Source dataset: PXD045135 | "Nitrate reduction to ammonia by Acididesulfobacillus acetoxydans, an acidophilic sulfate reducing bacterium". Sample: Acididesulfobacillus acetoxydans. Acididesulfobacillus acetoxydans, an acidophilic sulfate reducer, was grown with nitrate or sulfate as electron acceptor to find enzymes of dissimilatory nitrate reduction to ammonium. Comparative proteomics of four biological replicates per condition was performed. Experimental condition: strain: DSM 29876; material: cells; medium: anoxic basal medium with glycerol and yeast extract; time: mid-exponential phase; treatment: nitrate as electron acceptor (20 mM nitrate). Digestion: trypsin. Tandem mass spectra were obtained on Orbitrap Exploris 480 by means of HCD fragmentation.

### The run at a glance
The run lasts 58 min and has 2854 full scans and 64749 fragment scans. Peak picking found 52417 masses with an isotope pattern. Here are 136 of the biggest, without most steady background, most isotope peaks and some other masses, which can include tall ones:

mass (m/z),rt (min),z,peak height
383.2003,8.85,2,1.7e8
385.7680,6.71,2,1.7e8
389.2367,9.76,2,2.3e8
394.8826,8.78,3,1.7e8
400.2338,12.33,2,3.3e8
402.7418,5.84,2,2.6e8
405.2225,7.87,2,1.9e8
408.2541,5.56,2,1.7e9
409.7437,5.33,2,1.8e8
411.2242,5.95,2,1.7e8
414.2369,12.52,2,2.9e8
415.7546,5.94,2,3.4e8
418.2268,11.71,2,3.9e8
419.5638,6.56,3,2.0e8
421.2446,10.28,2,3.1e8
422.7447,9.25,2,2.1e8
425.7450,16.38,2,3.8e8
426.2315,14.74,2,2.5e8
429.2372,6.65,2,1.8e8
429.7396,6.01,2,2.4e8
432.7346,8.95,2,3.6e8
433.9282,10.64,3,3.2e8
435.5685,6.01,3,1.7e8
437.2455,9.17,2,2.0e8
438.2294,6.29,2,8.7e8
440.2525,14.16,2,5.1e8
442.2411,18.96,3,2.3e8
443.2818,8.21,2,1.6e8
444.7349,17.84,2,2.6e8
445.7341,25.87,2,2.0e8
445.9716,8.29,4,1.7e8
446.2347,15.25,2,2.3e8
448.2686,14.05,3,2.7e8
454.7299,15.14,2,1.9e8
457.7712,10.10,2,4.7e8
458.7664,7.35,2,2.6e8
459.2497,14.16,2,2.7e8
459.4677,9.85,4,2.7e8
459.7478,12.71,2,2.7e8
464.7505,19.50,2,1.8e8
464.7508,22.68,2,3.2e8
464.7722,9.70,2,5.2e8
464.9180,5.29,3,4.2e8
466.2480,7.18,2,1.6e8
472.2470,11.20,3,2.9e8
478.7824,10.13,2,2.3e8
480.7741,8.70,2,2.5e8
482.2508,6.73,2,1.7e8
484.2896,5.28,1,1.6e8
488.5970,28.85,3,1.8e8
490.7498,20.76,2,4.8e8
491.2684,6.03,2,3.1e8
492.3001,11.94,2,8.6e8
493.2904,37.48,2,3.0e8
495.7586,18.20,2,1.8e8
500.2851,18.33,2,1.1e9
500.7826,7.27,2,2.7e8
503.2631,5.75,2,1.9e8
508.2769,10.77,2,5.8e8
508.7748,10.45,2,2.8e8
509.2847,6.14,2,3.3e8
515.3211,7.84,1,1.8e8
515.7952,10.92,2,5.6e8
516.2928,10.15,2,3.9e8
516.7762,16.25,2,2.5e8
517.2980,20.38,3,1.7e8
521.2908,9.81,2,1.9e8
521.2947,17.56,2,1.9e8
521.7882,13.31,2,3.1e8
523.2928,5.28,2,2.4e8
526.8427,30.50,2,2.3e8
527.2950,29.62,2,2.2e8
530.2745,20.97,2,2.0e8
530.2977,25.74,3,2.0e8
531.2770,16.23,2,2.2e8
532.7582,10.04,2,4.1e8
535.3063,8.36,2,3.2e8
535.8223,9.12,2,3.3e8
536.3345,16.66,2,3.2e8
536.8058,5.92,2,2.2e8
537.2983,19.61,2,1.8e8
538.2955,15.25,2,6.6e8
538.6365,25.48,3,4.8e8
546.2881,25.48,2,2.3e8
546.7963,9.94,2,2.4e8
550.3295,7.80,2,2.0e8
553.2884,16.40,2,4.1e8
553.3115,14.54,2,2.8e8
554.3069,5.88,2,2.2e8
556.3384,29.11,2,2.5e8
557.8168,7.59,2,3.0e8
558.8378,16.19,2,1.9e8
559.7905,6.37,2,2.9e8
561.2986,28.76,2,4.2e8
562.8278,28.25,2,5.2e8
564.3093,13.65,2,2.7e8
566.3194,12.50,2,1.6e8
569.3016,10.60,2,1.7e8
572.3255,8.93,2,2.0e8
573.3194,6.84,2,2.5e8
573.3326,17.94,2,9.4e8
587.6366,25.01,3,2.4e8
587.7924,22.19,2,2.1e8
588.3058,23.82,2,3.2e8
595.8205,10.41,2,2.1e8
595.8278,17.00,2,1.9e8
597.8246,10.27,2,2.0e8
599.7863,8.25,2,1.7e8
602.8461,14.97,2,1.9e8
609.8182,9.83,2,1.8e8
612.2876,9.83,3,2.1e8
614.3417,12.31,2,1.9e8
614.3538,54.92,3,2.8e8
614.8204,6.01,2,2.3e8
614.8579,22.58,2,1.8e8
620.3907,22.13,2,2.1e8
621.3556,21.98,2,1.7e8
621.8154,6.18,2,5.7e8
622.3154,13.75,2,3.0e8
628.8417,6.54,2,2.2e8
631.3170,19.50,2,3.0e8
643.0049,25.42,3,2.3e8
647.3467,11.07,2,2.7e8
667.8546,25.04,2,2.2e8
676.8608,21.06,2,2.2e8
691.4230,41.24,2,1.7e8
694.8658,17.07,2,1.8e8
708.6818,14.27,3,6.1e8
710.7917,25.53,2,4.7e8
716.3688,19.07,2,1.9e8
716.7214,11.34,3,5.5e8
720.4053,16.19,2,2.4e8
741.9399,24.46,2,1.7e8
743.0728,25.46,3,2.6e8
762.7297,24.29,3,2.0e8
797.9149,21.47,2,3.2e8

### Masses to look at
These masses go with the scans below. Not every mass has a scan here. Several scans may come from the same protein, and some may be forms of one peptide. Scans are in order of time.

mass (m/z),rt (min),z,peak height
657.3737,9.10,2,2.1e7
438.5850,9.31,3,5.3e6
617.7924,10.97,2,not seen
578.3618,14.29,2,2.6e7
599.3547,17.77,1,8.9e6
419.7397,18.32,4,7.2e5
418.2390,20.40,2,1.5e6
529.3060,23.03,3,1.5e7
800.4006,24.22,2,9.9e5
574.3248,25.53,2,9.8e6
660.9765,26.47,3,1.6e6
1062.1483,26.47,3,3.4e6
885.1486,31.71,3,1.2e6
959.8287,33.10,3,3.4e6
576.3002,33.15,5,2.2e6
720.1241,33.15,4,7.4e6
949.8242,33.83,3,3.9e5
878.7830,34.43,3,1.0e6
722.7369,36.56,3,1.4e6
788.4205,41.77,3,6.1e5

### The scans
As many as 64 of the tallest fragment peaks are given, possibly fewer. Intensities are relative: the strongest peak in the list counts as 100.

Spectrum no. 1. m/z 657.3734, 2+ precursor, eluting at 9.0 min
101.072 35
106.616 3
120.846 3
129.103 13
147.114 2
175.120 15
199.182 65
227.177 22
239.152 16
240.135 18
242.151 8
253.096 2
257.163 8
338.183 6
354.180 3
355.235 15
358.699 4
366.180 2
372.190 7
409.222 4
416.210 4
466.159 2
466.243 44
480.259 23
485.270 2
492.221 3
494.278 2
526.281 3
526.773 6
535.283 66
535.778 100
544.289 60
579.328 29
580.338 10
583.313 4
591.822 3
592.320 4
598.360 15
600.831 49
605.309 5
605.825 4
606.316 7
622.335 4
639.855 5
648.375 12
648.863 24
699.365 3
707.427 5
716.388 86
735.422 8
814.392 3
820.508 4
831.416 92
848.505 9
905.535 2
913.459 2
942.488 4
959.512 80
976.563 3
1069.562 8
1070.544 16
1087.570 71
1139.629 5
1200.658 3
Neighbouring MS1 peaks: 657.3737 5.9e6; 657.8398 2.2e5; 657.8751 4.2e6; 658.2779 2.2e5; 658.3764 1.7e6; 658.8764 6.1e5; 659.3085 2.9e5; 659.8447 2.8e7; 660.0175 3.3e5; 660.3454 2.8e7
Interpretation: LIQKN(deam)HLGAYR - confident
Assignments: 175.12 is y1; 338.18 is y2; 409.22 is y3; 466.24 is y4; 579.33 is y5; 716.39 is y6; 358.70 is y6^2+; 831.42 is y7; 416.21 is y7^2+; 959.51 is y8; 480.26 is y8^2+; 1087.57 is y9; 544.29 is y9^2+; 1200.66 is y10; 600.83 is y10^2+; 227.18 is b2; 355.24 is b3; 598.36 is b5; 735.42 is b6; 848.51 is b7; 976.56 is b9; 1139.63 is b10; 699.37 is y6-NH3; 814.39 is y7-NH3; 942.49 is y8-NH3; 1070.54 is y9-NH3; 535.78 is y9-NH3^2+; 592.32 is y10-NH3^2+; 199.18 is a2; 707.43 is a6; 820.51 is a7; 648.86 is prec-NH3^2+; 242.15 is int. IQ; 253.10 is int. N(deam)H; 257.16 is int. QK; 366.18 is int. N(deam)HL; 372.19 is int. QKN(deam); 494.28 is int. KN(deam)HL; 101.07 is Imm-Q

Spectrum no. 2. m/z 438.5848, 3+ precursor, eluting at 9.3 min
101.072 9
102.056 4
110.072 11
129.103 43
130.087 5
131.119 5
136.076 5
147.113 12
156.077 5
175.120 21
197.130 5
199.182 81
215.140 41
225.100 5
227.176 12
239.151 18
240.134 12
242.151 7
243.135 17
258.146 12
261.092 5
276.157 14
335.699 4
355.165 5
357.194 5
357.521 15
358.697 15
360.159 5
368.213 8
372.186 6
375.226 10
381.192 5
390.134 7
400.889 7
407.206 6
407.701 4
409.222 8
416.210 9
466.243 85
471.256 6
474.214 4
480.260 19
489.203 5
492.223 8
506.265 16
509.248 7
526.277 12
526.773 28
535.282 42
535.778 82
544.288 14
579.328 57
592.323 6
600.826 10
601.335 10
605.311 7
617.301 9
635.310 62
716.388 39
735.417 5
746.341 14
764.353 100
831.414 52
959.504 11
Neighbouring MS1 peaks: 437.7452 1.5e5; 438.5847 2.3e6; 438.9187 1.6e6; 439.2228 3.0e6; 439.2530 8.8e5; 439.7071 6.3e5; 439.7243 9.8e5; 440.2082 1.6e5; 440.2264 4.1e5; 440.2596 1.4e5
The same neutral mass as scan 1, in a different charge state and at about the same time. Recurring here: that scan's y6, y6^2+, y7, y7^2+, y8, y8^2+, y9^2+ and y10^2+.
Interpretation: LIQKN(deam)HLGAYR - confident
Assignments: 175.12 is y1; 409.22 is y3; 466.24 is y4; 579.33 is y5; 716.39 is y6; 358.70 is y6^2+; 831.41 is y7; 416.21 is y7^2+; 959.50 is y8; 480.26 is y8^2+; 544.29 is y9^2+; 600.83 is y10^2+; 400.89 is y10^3+; 227.18 is b2; 735.42 is b6; 368.21 is b6^2+; 407.70 is y7-NH3^2+; 535.78 is y9-NH3^2+; 592.32 is y10-NH3^2+; 199.18 is a2; 242.15 is int. IQ; 372.19 is int. QKN(deam); 381.19 is int. KN(deam)H; 509.25 is int. QKN(deam)H; 101.07 is Imm-Q; 110.07 is Imm-H; 136.08 is Imm-Y

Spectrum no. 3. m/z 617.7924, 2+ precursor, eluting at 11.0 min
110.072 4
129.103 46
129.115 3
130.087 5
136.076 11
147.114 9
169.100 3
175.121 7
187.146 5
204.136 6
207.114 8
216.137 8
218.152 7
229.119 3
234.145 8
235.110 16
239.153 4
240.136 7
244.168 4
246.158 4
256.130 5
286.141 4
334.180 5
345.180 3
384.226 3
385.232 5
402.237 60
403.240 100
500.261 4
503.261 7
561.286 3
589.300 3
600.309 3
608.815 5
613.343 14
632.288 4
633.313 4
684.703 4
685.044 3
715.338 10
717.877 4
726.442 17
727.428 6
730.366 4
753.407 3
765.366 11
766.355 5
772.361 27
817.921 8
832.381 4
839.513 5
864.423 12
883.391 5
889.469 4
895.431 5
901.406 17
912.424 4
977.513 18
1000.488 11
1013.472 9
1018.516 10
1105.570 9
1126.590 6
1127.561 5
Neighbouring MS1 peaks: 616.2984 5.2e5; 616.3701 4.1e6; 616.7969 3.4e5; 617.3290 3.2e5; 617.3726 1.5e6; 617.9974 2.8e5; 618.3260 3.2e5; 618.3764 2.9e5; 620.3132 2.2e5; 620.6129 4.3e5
Interpretation: YAVEGPDAEQR - confident
Assignments: 175.12 is y1; 503.26 is y4; 715.34 is y6; 772.36 is y7; 901.41 is y8; 1000.49 is y9; 235.11 is b2; 334.18 is b3; 883.39 is y8-H2O; 207.11 is a2; 129.12 is Imm-R; 136.08 is Imm-Y
Likely also present: RQGGTLLITADHGNAEAK, 3+, precursor 618.00. Ions: 147.11 is y1; 218.15 is y2; 500.26 is b5; 589.30 is y6; 613.34 is b6; 839.51 is b8; 912.42 is y9; 1013.47 is y10

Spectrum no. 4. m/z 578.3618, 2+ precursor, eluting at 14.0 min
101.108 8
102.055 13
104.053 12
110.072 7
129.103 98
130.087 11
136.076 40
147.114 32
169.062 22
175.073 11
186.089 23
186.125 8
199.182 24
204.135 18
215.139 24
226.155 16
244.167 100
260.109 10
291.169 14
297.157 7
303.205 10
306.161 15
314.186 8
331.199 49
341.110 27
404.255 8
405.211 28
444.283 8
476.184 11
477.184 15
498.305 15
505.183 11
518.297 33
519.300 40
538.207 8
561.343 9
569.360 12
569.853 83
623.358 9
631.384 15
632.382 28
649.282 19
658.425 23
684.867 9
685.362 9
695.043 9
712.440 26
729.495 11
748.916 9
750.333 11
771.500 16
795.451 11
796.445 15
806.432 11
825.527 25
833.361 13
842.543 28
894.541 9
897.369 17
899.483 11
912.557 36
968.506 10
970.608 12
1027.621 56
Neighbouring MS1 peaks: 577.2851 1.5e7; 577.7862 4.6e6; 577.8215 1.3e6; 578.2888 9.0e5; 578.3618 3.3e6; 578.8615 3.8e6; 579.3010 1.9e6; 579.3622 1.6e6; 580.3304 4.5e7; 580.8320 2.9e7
Interpretation: KGQAITLISPK - confident
Assignments: 147.11 is y1; 244.17 is y2; 331.20 is y3; 444.28 is y4; 658.43 is y6; 771.50 is y7; 842.54 is y8; 970.61 is y9; 1027.62 is y10; 186.13 is b2; 314.19 is b3; 498.31 is b5; 712.44 is b7; 825.53 is b8; 912.56 is b9; 129.10 is y1-H2O; 130.09 is y1-NH3; 226.16 is y2-H2O; 297.16 is b3-NH3; 404.26 is b8-H2O^2+; 894.54 is b9-H2O; 101.11 is a1; 569.36 is prec-H2O^2+; 569.85 is prec-NH3^2+; 186.09 is int. GQ; 215.14 is int. IT
Likely also present: EGGDYIINGSK, 2+, precursor 576.78. Ions: 291.17 is y3; 405.21 is y4; 518.30 is y5; 631.38 is y6

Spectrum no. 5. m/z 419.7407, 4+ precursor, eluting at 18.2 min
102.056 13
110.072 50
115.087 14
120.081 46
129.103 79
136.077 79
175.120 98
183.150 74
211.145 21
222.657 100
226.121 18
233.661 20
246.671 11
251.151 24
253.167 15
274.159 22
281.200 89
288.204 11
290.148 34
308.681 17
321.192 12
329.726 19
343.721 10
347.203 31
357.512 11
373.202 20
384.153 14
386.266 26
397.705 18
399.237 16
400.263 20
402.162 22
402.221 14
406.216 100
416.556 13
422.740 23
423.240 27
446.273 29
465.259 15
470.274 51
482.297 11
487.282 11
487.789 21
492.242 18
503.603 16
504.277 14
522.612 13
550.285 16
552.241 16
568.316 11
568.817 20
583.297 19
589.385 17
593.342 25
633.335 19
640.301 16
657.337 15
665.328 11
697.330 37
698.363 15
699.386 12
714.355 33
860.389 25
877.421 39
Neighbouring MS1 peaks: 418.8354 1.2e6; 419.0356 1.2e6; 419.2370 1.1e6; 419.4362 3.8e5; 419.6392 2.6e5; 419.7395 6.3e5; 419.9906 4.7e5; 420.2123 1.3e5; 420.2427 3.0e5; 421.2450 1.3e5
Interpretation: HIKPLPIYGGQS(-h2o)IDR - leaning or HIKPLPIYGGQSID(-h2o)R - doubtful
Too few site-determining ions to place the modification firmly.
Assignments for the leading candidate: 175.12 is y1; 290.15 is y2; 657.34 is y6; 714.36 is y7; 877.42 is y8; 251.15 is b2; 589.39 is b5; 343.72 is b6^2+; 400.26 is b7^2+; 640.30 is y6-NH3; 697.33 is y7-NH3; 860.39 is y8-NH3; 110.07 is Imm-H; 136.08 is Imm-Y

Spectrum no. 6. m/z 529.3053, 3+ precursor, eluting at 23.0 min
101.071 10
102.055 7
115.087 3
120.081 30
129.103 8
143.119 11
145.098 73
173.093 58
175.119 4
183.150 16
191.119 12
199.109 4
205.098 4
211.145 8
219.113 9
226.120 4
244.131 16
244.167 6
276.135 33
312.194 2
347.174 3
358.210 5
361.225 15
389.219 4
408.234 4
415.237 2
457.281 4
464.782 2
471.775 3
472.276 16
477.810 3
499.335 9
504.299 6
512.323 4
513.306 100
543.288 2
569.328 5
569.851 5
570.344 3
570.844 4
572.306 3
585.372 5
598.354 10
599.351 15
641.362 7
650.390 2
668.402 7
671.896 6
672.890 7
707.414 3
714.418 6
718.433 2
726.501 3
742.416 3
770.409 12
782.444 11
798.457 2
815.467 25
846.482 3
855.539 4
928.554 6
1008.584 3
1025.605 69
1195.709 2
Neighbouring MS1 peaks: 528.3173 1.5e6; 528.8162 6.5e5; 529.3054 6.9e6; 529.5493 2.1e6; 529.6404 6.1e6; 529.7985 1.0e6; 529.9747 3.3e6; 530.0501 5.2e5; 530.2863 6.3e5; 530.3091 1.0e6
Interpretation: TAAFGIPITEKVNPK - confident
Assignments: 244.17 is y2; 358.21 is y3; 457.28 is y4; 585.37 is y5; 714.42 is y6; 815.47 is y7; 408.23 is y7^2+; 928.55 is y8; 464.78 is y8^2+; 1025.61 is y9; 513.31 is y9^2+; 569.85 is y10^2+; 1195.71 is y11; 598.35 is y11^2+; 671.90 is y12^2+; 707.41 is y13^2+; 173.09 is b2; 244.13 is b3; 129.10 is y1-H2O; 1008.58 is y9-NH3; 504.30 is y9-H2O^2+; 226.12 is b3-H2O; 543.29 is b6-H2O; 145.10 is a2; 183.15 is int. IP-CO; 191.12 is int. AF-CO; 205.10 is int. FG; 211.15 is int. IP; 219.11 is int. AF; 276.14 is int. AFG; 312.19 is int. PIT; 347.17 is int. AAFG; 389.22 is int. AFGI; 415.24 is int. FGIP; 472.28 is int. ITEK; 569.33 is int. PITEK; 668.40 is int. PITEKV; 102.06 is Imm-E; 120.08 is Imm-F
Likely also present: LRLEEEFGGEVEKVPVKR, 4+, precursor 529.30. Ions: 175.12 is y1; 499.34 is y4; 512.32 is b4; 641.36 is b5; 726.50 is y6; 770.41 is b6

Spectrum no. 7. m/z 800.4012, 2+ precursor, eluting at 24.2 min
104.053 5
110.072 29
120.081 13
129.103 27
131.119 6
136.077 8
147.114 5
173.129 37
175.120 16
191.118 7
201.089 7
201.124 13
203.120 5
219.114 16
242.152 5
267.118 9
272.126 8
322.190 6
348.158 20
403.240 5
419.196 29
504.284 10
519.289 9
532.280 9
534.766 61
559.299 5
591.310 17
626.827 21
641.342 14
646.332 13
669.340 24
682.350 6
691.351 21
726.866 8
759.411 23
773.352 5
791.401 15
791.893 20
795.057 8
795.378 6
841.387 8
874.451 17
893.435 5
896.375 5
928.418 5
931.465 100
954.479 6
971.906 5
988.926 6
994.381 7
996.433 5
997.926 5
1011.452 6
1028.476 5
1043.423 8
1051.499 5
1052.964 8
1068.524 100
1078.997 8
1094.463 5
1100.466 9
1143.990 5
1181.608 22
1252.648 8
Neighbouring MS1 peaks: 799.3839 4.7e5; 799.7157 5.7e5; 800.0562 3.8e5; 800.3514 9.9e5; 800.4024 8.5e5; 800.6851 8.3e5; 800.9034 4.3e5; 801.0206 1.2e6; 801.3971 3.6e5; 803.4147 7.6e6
Interpretation: FAEALHGDLSQQQR - confident
Assignments: 175.12 is y1; 559.30 is y4; 646.33 is y5; 759.41 is y6; 874.45 is y7; 931.47 is y8; 1068.52 is y9; 534.77 is y9^2+; 1181.61 is y10; 591.31 is y10^2+; 1252.65 is y11; 626.83 is y11^2+; 691.35 is y12^2+; 726.87 is y13^2+; 219.11 is b2; 348.16 is b3; 419.20 is b4; 532.28 is b5; 669.34 is b6; 841.39 is b8; 954.48 is b9; 1051.50 is y9-NH3; 682.35 is y12-H2O^2+; 191.12 is a2; 504.28 is a5; 641.34 is a6; 791.40 is prec-H2O^2+; 791.89 is prec-NH3^2+; 173.13 is int. LS-CO; 201.09 is int. AE; 201.12 is int. LS; 272.13 is int. AEA; 322.19 is int. ALH; 110.07 is Imm-H; 120.08 is Imm-F

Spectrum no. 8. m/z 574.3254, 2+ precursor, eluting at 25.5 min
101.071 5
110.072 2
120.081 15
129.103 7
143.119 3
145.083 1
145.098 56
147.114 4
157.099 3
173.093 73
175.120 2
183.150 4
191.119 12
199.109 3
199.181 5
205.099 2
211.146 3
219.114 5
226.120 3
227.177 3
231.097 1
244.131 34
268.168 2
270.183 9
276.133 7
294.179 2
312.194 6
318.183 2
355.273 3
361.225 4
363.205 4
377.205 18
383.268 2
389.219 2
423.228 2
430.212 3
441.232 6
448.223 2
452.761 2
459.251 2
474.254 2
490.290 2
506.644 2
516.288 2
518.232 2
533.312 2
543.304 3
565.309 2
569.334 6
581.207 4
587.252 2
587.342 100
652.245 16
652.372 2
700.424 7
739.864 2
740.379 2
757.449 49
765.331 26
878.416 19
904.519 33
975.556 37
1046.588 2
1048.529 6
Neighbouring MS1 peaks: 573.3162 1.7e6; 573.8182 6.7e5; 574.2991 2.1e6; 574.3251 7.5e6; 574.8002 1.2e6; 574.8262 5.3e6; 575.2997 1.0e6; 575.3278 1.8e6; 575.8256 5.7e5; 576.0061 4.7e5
Compared with scan 6, this peptide measures about 438.26 Da lighter. Recurring here: scan 6's b2 and b3. Shifted by that mass: that scan's y5 to 147.11 (y1 here), y7 to 377.21 (y3 here), y8 to 490.29 (y4 here), y9 to 587.34 (y5 here), y11 to 757.45 (y7 here).
Interpretation: TAAFGIPITEK - confident
Assignments: 147.11 is y1; 377.21 is y3; 490.29 is y4; 587.34 is y5; 700.42 is y6; 757.45 is y7; 904.52 is y8; 452.76 is y8^2+; 975.56 is y9; 1046.59 is y10; 173.09 is b2; 244.13 is b3; 448.22 is b5; 129.10 is y1-H2O; 569.33 is y5-H2O; 226.12 is b3-H2O; 430.21 is b5-H2O; 145.10 is a2; 183.15 is int. IP-CO; 191.12 is int. AF-CO; 205.10 is int. FG; 211.15 is int. IP; 219.11 is int. AF; 231.10 is int. TE; 268.17 is int. GIP; 312.19 is int. PIT; 318.18 is int. FGI; 389.22 is int. AFGI; 120.08 is Imm-F

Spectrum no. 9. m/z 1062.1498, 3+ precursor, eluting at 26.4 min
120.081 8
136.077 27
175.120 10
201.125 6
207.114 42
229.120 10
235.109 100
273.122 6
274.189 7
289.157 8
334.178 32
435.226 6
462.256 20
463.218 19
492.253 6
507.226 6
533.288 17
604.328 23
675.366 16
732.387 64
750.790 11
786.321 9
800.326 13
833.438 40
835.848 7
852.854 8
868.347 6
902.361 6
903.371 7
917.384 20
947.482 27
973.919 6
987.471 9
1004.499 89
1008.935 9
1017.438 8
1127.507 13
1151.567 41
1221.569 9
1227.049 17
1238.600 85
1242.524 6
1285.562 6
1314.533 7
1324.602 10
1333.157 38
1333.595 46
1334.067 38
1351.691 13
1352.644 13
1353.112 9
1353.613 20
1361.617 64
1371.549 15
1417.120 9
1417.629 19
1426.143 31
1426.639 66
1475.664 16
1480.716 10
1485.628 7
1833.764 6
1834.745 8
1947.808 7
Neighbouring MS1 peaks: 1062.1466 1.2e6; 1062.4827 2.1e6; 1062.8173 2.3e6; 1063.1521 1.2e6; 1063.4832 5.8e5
Compared with scan 3, the neutral mass is about 1949.86 Da heavier. The peaks in common include scan 3's b2, b3 and y1.
Interpretation: YAVEGPDAEQREEDDEISFGNTGAAAGMVR - confident
Assignments: 175.12 is y1; 274.19 is y2; 462.26 is y4; 533.29 is y5; 604.33 is y6; 675.37 is y7; 732.39 is y8; 833.44 is y9; 947.48 is y10; 1004.50 is y11; 1151.57 is y12; 1238.60 is y13; 1351.69 is y14; 1480.72 is y15; 1227.05 is y23^2+; 1361.62 is y26^2+; 1426.14 is y27^2+; 1475.66 is y28^2+; 235.11 is b2; 334.18 is b3; 463.22 is b4; 852.85 is b15^2+; 1833.76 is b16; 917.38 is b16^2+; 973.92 is b17^2+; 1017.44 is b18^2+; 987.47 is y11-NH3; 1221.57 is y13-NH3; 1324.60 is y25-NH3^2+; 1353.11 is y26-NH3^2+; 1417.12 is y27-H2O^2+; 1417.63 is y27-NH3^2+; 1008.94 is b18-NH3^2+; 207.11 is a2; 435.23 is a4; 201.13 is int. IS; 229.12 is int. VE; 273.12 is int. GNT; 120.08 is Imm-F; 136.08 is Imm-Y; 1353.61 is y26-NH3^2+ isotope; 1426.64 is y27^2+ isotope

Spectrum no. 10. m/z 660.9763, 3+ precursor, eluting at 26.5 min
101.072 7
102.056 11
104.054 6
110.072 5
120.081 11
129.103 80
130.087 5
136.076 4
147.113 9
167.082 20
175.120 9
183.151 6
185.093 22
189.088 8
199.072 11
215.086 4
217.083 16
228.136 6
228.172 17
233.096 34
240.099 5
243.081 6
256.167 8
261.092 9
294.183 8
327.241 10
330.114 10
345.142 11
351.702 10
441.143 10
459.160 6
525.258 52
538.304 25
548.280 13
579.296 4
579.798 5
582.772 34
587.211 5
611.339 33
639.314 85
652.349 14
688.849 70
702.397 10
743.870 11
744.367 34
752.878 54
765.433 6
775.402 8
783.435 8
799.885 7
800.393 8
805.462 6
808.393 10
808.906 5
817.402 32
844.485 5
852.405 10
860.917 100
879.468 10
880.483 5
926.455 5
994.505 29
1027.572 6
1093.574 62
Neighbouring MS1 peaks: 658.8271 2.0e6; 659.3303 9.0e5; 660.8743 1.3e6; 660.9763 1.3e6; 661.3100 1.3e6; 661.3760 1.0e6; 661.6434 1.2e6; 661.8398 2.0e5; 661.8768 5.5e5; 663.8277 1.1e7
Interpretation: EMSEQVLDTMDLERER - confident
Assignments: 175.12 is y1; 702.40 is y5; 351.70 is y5^2+; 525.26 is y8^2+; 582.77 is y9^2+; 639.31 is y10^2+; 688.85 is y11^2+; 752.88 is y12^2+; 860.92 is y14^2+; 261.09 is b2; 800.39 is y6-NH3; 743.87 is y12-H2O^2+; 744.37 is y12-NH3^2+; 808.39 is y13-H2O^2+; 852.41 is y14-NH3^2+; 243.08 is b2-H2O; 330.11 is b3-H2O; 459.16 is b4-H2O; 587.21 is b5-H2O; 102.06 is a1; 233.10 is a2; 189.09 is int. SE-CO; 199.07 is int. SE-H2O; 217.08 is int. SE; 228.14 is int. QV; 345.14 is int. SEQ; 101.07 is Imm-Q; 104.05 is Imm-M
Likely also present: VKVDNLNPFFK, 2+, precursor 660.88. Ions: 147.11 is y1; 228.17 is b2; 294.18 is y2; 327.24 is b3; 538.30 is y4; 652.35 is y5; 765.43 is y6; 783.44 is b7; 994.51 is y8; 1093.57 is y9

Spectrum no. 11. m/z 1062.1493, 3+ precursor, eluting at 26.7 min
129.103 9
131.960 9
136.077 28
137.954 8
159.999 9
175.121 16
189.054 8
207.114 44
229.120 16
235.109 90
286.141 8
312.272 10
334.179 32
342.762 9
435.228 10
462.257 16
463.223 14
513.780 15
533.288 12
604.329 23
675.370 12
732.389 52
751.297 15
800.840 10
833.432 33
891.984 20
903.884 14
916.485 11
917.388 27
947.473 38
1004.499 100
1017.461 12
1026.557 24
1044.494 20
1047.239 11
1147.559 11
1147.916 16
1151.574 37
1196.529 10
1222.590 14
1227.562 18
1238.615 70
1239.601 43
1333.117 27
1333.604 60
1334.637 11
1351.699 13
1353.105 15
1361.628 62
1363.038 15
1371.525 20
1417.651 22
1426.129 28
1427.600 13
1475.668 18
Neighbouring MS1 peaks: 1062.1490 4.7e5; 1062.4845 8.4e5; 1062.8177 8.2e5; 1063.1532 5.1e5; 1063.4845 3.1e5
Same precursor as scan 9 and at about the same time. Shared peaks include that scan's y10, y11, y12, y13, y14, y26^2+, y27^2+ and y28^2+.
Interpretation: YAVEGPDAEQREEDDEISFGNTGAAAGMVR - confident
Assignments: 175.12 is y1; 462.26 is y4; 533.29 is y5; 604.33 is y6; 675.37 is y7; 732.39 is y8; 833.43 is y9; 947.47 is y10; 1004.50 is y11; 1151.57 is y12; 1238.62 is y13; 1351.70 is y14; 1333.12 is y25^2+; 1361.63 is y26^2+; 1426.13 is y27^2+; 1475.67 is y28^2+; 235.11 is b2; 334.18 is b3; 463.22 is b4; 917.39 is b16^2+; 1017.46 is b18^2+; 1334.64 is y14-NH3; 1417.65 is y27-NH3^2+; 1353.11 is b26-H2O^2+; 207.11 is a2; 435.23 is a4; 229.12 is int. VE; 286.14 is int. VEG; 136.08 is Imm-Y

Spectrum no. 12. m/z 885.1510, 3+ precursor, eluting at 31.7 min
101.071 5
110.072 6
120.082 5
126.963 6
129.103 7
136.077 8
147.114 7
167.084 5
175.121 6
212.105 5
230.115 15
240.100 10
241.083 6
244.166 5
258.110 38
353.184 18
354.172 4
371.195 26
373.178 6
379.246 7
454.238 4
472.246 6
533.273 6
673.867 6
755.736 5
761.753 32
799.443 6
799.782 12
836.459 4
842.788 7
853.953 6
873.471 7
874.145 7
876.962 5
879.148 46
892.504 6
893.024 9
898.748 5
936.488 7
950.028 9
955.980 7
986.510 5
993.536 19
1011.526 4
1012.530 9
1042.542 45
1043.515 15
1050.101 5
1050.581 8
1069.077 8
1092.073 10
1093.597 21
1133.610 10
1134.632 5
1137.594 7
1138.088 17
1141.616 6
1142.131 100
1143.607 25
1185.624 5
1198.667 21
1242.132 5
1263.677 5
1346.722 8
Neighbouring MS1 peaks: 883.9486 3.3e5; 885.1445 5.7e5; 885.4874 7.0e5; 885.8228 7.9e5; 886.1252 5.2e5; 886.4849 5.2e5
Interpretation: QELPSLSDISERQAENLKNQLIK - fairly confident
Assignments: 147.11 is y1; 892.50 is y15^2+; 950.03 is y16^2+; 993.54 is y17^2+; 1093.60 is y19^2+; 1142.13 is y20^2+; 761.75 is y20^3+; 1198.67 is y21^2+; 799.44 is y21^3+; 258.11 is b2; 371.20 is b3; 955.98 is b17^2+; 129.10 is y1-H2O; 1133.61 is y20-NH3^2+; 240.10 is b2-H2O; 241.08 is b2-NH3; 353.18 is b3-H2O; 354.17 is b3-NH3; 1011.53 is b18-NH3^2+; 101.07 is a1; 230.12 is a2; 879.15 is prec-H2O^3+; 799.78 is y21^3+ isotope

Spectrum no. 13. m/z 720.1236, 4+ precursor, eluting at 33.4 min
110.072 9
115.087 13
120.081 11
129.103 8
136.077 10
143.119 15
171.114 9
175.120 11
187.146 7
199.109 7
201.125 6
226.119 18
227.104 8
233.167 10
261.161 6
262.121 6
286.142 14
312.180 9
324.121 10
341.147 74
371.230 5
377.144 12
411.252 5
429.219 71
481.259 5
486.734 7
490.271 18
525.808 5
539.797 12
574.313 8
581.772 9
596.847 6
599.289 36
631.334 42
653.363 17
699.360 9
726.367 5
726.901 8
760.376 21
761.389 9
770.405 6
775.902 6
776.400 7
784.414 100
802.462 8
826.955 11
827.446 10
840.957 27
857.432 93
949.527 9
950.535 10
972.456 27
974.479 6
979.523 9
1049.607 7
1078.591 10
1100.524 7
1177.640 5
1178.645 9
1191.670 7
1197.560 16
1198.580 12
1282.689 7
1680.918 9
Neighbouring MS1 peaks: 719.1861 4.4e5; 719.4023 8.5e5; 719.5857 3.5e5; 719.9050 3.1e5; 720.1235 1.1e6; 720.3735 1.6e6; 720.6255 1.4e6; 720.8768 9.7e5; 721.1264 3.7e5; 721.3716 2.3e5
Interpretation: GLDIDKVTHVINFDIPQDPEGYVHR - confident
Assignments: 175.12 is y1; 312.18 is y2; 411.25 is y3; 574.31 is y4; 631.33 is y5; 760.38 is y6; 857.43 is y7; 429.22 is y7^2+; 972.46 is y8; 486.73 is y8^2+; 1100.52 is y9; 1197.56 is y10; 599.29 is y10^2+; 171.11 is b2; 286.14 is b3; 979.52 is b9; 490.27 is b9^2+; 1078.59 is b10; 539.80 is b10^2+; 1191.67 is b11; 653.36 is b12^2+; 726.90 is b13^2+; 784.41 is b14^2+; 1680.92 is b15; 840.96 is b15^2+; 481.26 is b9-H2O^2+; 775.90 is b14-NH3^2+; 143.12 is a2; 199.11 is int. PE-CO; 201.13 is int. VT; 226.12 is int. PQ; 227.10 is int. PE; 262.12 is int. NF; 341.15 is int. PQD; 110.07 is Imm-H; 120.08 is Imm-F; 136.08 is Imm-Y; 776.40 is b14-NH3^2+ isotope

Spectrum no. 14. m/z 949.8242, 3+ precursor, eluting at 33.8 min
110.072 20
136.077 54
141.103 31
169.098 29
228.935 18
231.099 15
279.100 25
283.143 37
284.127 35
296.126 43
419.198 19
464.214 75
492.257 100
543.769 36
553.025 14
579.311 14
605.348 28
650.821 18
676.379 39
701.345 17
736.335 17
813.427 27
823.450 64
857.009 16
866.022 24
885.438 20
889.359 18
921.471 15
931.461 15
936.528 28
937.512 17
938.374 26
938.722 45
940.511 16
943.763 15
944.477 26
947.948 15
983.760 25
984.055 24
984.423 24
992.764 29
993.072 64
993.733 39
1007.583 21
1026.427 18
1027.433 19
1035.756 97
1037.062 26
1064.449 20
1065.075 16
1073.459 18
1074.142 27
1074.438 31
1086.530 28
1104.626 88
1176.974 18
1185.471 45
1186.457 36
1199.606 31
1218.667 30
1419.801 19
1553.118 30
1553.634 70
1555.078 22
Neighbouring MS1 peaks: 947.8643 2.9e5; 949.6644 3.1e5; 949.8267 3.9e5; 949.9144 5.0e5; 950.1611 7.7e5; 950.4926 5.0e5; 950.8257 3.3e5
Interpretation: NVRDTQVGDTITEAENPALFALPGYR - fairly confident
Assignments: 492.26 is y4; 605.35 is y5; 676.38 is y6; 823.45 is y7; 936.53 is y8; 1007.58 is y9; 1104.63 is y10; 1218.67 is y11; 813.43 is b7; 1086.53 is b10; 543.77 is b10^2+; 1199.61 is b11; 650.82 is b12^2+; 947.95 is b18-NH3^2+; 283.14 is int. NPA; 136.08 is Imm-Y

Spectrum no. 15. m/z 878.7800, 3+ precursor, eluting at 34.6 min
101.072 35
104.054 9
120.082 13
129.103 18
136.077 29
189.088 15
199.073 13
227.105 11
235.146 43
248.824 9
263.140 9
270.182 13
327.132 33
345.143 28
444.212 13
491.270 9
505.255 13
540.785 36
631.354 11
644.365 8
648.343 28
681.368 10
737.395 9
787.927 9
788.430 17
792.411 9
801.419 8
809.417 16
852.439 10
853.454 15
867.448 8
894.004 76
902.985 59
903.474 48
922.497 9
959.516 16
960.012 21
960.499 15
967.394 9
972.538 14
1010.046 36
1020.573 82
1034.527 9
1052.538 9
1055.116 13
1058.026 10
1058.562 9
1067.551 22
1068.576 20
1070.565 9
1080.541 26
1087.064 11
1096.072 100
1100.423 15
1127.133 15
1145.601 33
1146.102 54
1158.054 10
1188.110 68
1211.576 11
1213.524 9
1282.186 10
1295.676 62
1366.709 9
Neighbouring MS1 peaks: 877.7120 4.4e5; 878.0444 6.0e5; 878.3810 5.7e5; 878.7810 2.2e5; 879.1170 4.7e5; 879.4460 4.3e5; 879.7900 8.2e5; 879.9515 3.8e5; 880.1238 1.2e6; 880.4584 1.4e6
Interpretation: DTQVGDTITEAENPALFALPGYRR - fairly confident
Assignments: 787.93 is y14^2+; 852.44 is y15^2+; 902.99 is y16^2+; 959.52 is y17^2+; 1010.05 is y18^2+; 1067.55 is y19^2+; 1096.07 is y20^2+; 1145.60 is y21^2+; 345.14 is b3; 444.21 is b4; 1058.56 is y19-H2O^2+; 1087.06 is y20-H2O^2+; 199.07 is b2-H2O; 327.13 is b3-H2O; 189.09 is a2; 101.07 is Imm-Q; 120.08 is Imm-F; 136.08 is Imm-Y; 960.01 is y17^2+ isotope; 1146.10 is y21^2+ isotope

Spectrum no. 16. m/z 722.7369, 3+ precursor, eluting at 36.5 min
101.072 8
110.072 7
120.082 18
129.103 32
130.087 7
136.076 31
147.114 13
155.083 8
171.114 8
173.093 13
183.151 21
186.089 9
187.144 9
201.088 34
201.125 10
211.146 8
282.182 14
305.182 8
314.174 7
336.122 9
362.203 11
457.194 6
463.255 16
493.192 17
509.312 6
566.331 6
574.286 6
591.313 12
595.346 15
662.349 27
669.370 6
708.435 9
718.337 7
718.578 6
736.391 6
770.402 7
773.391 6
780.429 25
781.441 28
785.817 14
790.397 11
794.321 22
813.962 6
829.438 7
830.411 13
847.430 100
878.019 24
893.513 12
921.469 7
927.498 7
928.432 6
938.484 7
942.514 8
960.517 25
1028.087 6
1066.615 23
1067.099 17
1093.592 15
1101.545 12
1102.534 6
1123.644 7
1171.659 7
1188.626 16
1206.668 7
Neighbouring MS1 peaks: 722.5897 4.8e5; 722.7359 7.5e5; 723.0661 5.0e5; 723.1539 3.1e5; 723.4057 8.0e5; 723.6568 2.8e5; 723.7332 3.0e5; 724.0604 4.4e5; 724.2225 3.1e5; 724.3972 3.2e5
Interpretation: EALPLALNGVDLIGQAQTGTGK - confident
Assignments: 147.11 is y1; 305.18 is y3; 362.20 is y4; 463.26 is y5; 591.31 is y6; 662.35 is y7; 790.40 is y8; 847.43 is y9; 960.52 is y10; 1188.63 is y12; 201.09 is b2; 314.17 is b3; 595.35 is b6; 708.44 is b7; 1093.59 is b11; 1206.67 is b12; 129.10 is y1-H2O; 130.09 is y1-NH3; 574.29 is y6-NH3; 773.39 is y8-NH3; 830.41 is y9-NH3; 942.51 is y10-H2O; 173.09 is a2; 171.11 is int. IG; 183.15 is int. LP-CO; 186.09 is int. GQ; 211.15 is int. LP; 282.18 is int. ALP; 509.31 is int. PLALN; 566.33 is int. PLALNG; 101.07 is Imm-Q

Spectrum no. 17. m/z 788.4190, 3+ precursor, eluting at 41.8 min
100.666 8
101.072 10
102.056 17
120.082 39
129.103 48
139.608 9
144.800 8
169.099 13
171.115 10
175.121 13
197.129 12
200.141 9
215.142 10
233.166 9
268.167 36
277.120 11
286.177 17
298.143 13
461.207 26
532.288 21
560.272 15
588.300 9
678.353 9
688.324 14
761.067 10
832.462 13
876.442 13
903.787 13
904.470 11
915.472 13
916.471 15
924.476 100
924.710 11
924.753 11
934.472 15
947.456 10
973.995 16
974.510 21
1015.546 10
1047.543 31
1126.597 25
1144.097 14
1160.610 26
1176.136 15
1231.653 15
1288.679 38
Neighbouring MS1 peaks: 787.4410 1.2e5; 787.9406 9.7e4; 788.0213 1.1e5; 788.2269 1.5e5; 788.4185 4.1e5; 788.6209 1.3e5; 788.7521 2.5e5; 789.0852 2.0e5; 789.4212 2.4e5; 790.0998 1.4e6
Interpretation: ATIMVPAEYVGAIMELNQEKR - fairly confident
Assignments: 175.12 is y1; 916.47 is y7; 1047.54 is y8; 1160.61 is y9; 1231.65 is y10; 1288.68 is y11; 924.48 is y16^2+; 974.00 is y17^2+; 286.18 is b3; 915.47 is y16-H2O^2+; 268.17 is b3-H2O; 298.14 is int. PAE; 461.21 is int. PAEY; 560.27 is int. PAEYV; 101.07 is Imm-Q; 102.06 is Imm-E

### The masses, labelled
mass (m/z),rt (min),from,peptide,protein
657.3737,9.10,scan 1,LIQKN(deam)HLGAYR,ATP-dependent RNA helicase CshA (A0A8S0Y3W4)
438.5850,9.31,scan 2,LIQKN(deam)HLGAYR,ATP-dependent RNA helicase CshA (A0A8S0Y3W4)
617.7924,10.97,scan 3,YAVEGPDAEQR,ATP-dependent RNA helicase CshA (A0A8S0Y3W4)
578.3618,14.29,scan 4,KGQAITLISPK,ATP-dependent RNA helicase CshA (A0A8S0Y3W4)
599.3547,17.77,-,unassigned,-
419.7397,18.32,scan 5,HIKPLPIYGGQS(-h2o)IDR (site uncertain),ATP-dependent RNA helicase CshA (A0A8S0Y3W4)
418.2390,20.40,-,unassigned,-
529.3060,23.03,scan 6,TAAFGIPITEKVNPK,ATP-dependent RNA helicase CshA (A0A8S0Y3W4)
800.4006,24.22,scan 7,FAEALHGDLSQQQR,ATP-dependent RNA helicase CshA (A0A8S0Y3W4)
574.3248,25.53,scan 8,TAAFGIPITEK,ATP-dependent RNA helicase CshA (A0A8S0Y3W4)
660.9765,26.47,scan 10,EMSEQVLDTMDLERER,lepA
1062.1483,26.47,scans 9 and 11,YAVEGPDAEQREEDDEISFGNTGAAAGMVR,ATP-dependent RNA helicase CshA (A0A8S0Y3W4)
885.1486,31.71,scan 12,QELPSLSDISERQAENLKNQLIK,ATP-dependent RNA helicase CshA (A0A8S0Y3W4)
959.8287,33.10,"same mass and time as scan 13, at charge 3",GLDIDKVTHVINFDIPQDPEGYVHR,ATP-dependent RNA helicase CshA (A0A8S0Y3W4)
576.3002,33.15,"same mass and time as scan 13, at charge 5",GLDIDKVTHVINFDIPQDPEGYVHR,ATP-dependent RNA helicase CshA (A0A8S0Y3W4)
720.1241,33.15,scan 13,GLDIDKVTHVINFDIPQDPEGYVHR,ATP-dependent RNA helicase CshA (A0A8S0Y3W4)
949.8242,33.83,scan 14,NVRDTQVGDTITEAENPALFALPGYR,lepA
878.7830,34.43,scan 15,DTQVGDTITEAENPALFALPGYRR,lepA
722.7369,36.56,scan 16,EALPLALNGVDLIGQAQTGTGK,ATP-dependent RNA helicase CshA (A0A8S0Y3W4)
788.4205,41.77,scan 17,ATIMVPAEYVGAIMELNQEKR,lepA

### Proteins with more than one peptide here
- Scans 1, 2, 3, 4, 5, 6, 7, 8, 9, 11, 12, 13 and 16: 11 peptides of ATP-dependent RNA helicase CshA (DEACI_0370, A0A8S0Y3W4). These scans cover residues 36-72, 103-117, 272-285, 309-333, 343-353, 372-405 and 427-456 of its 531 residues.
- Scans 10, 14, 15 and 17: 4 peptides of Elongation factor 4 (lepA, A0A8S0XA00). These scans cover residues 39-54, 268-294 and 410-430 of its 601 residues.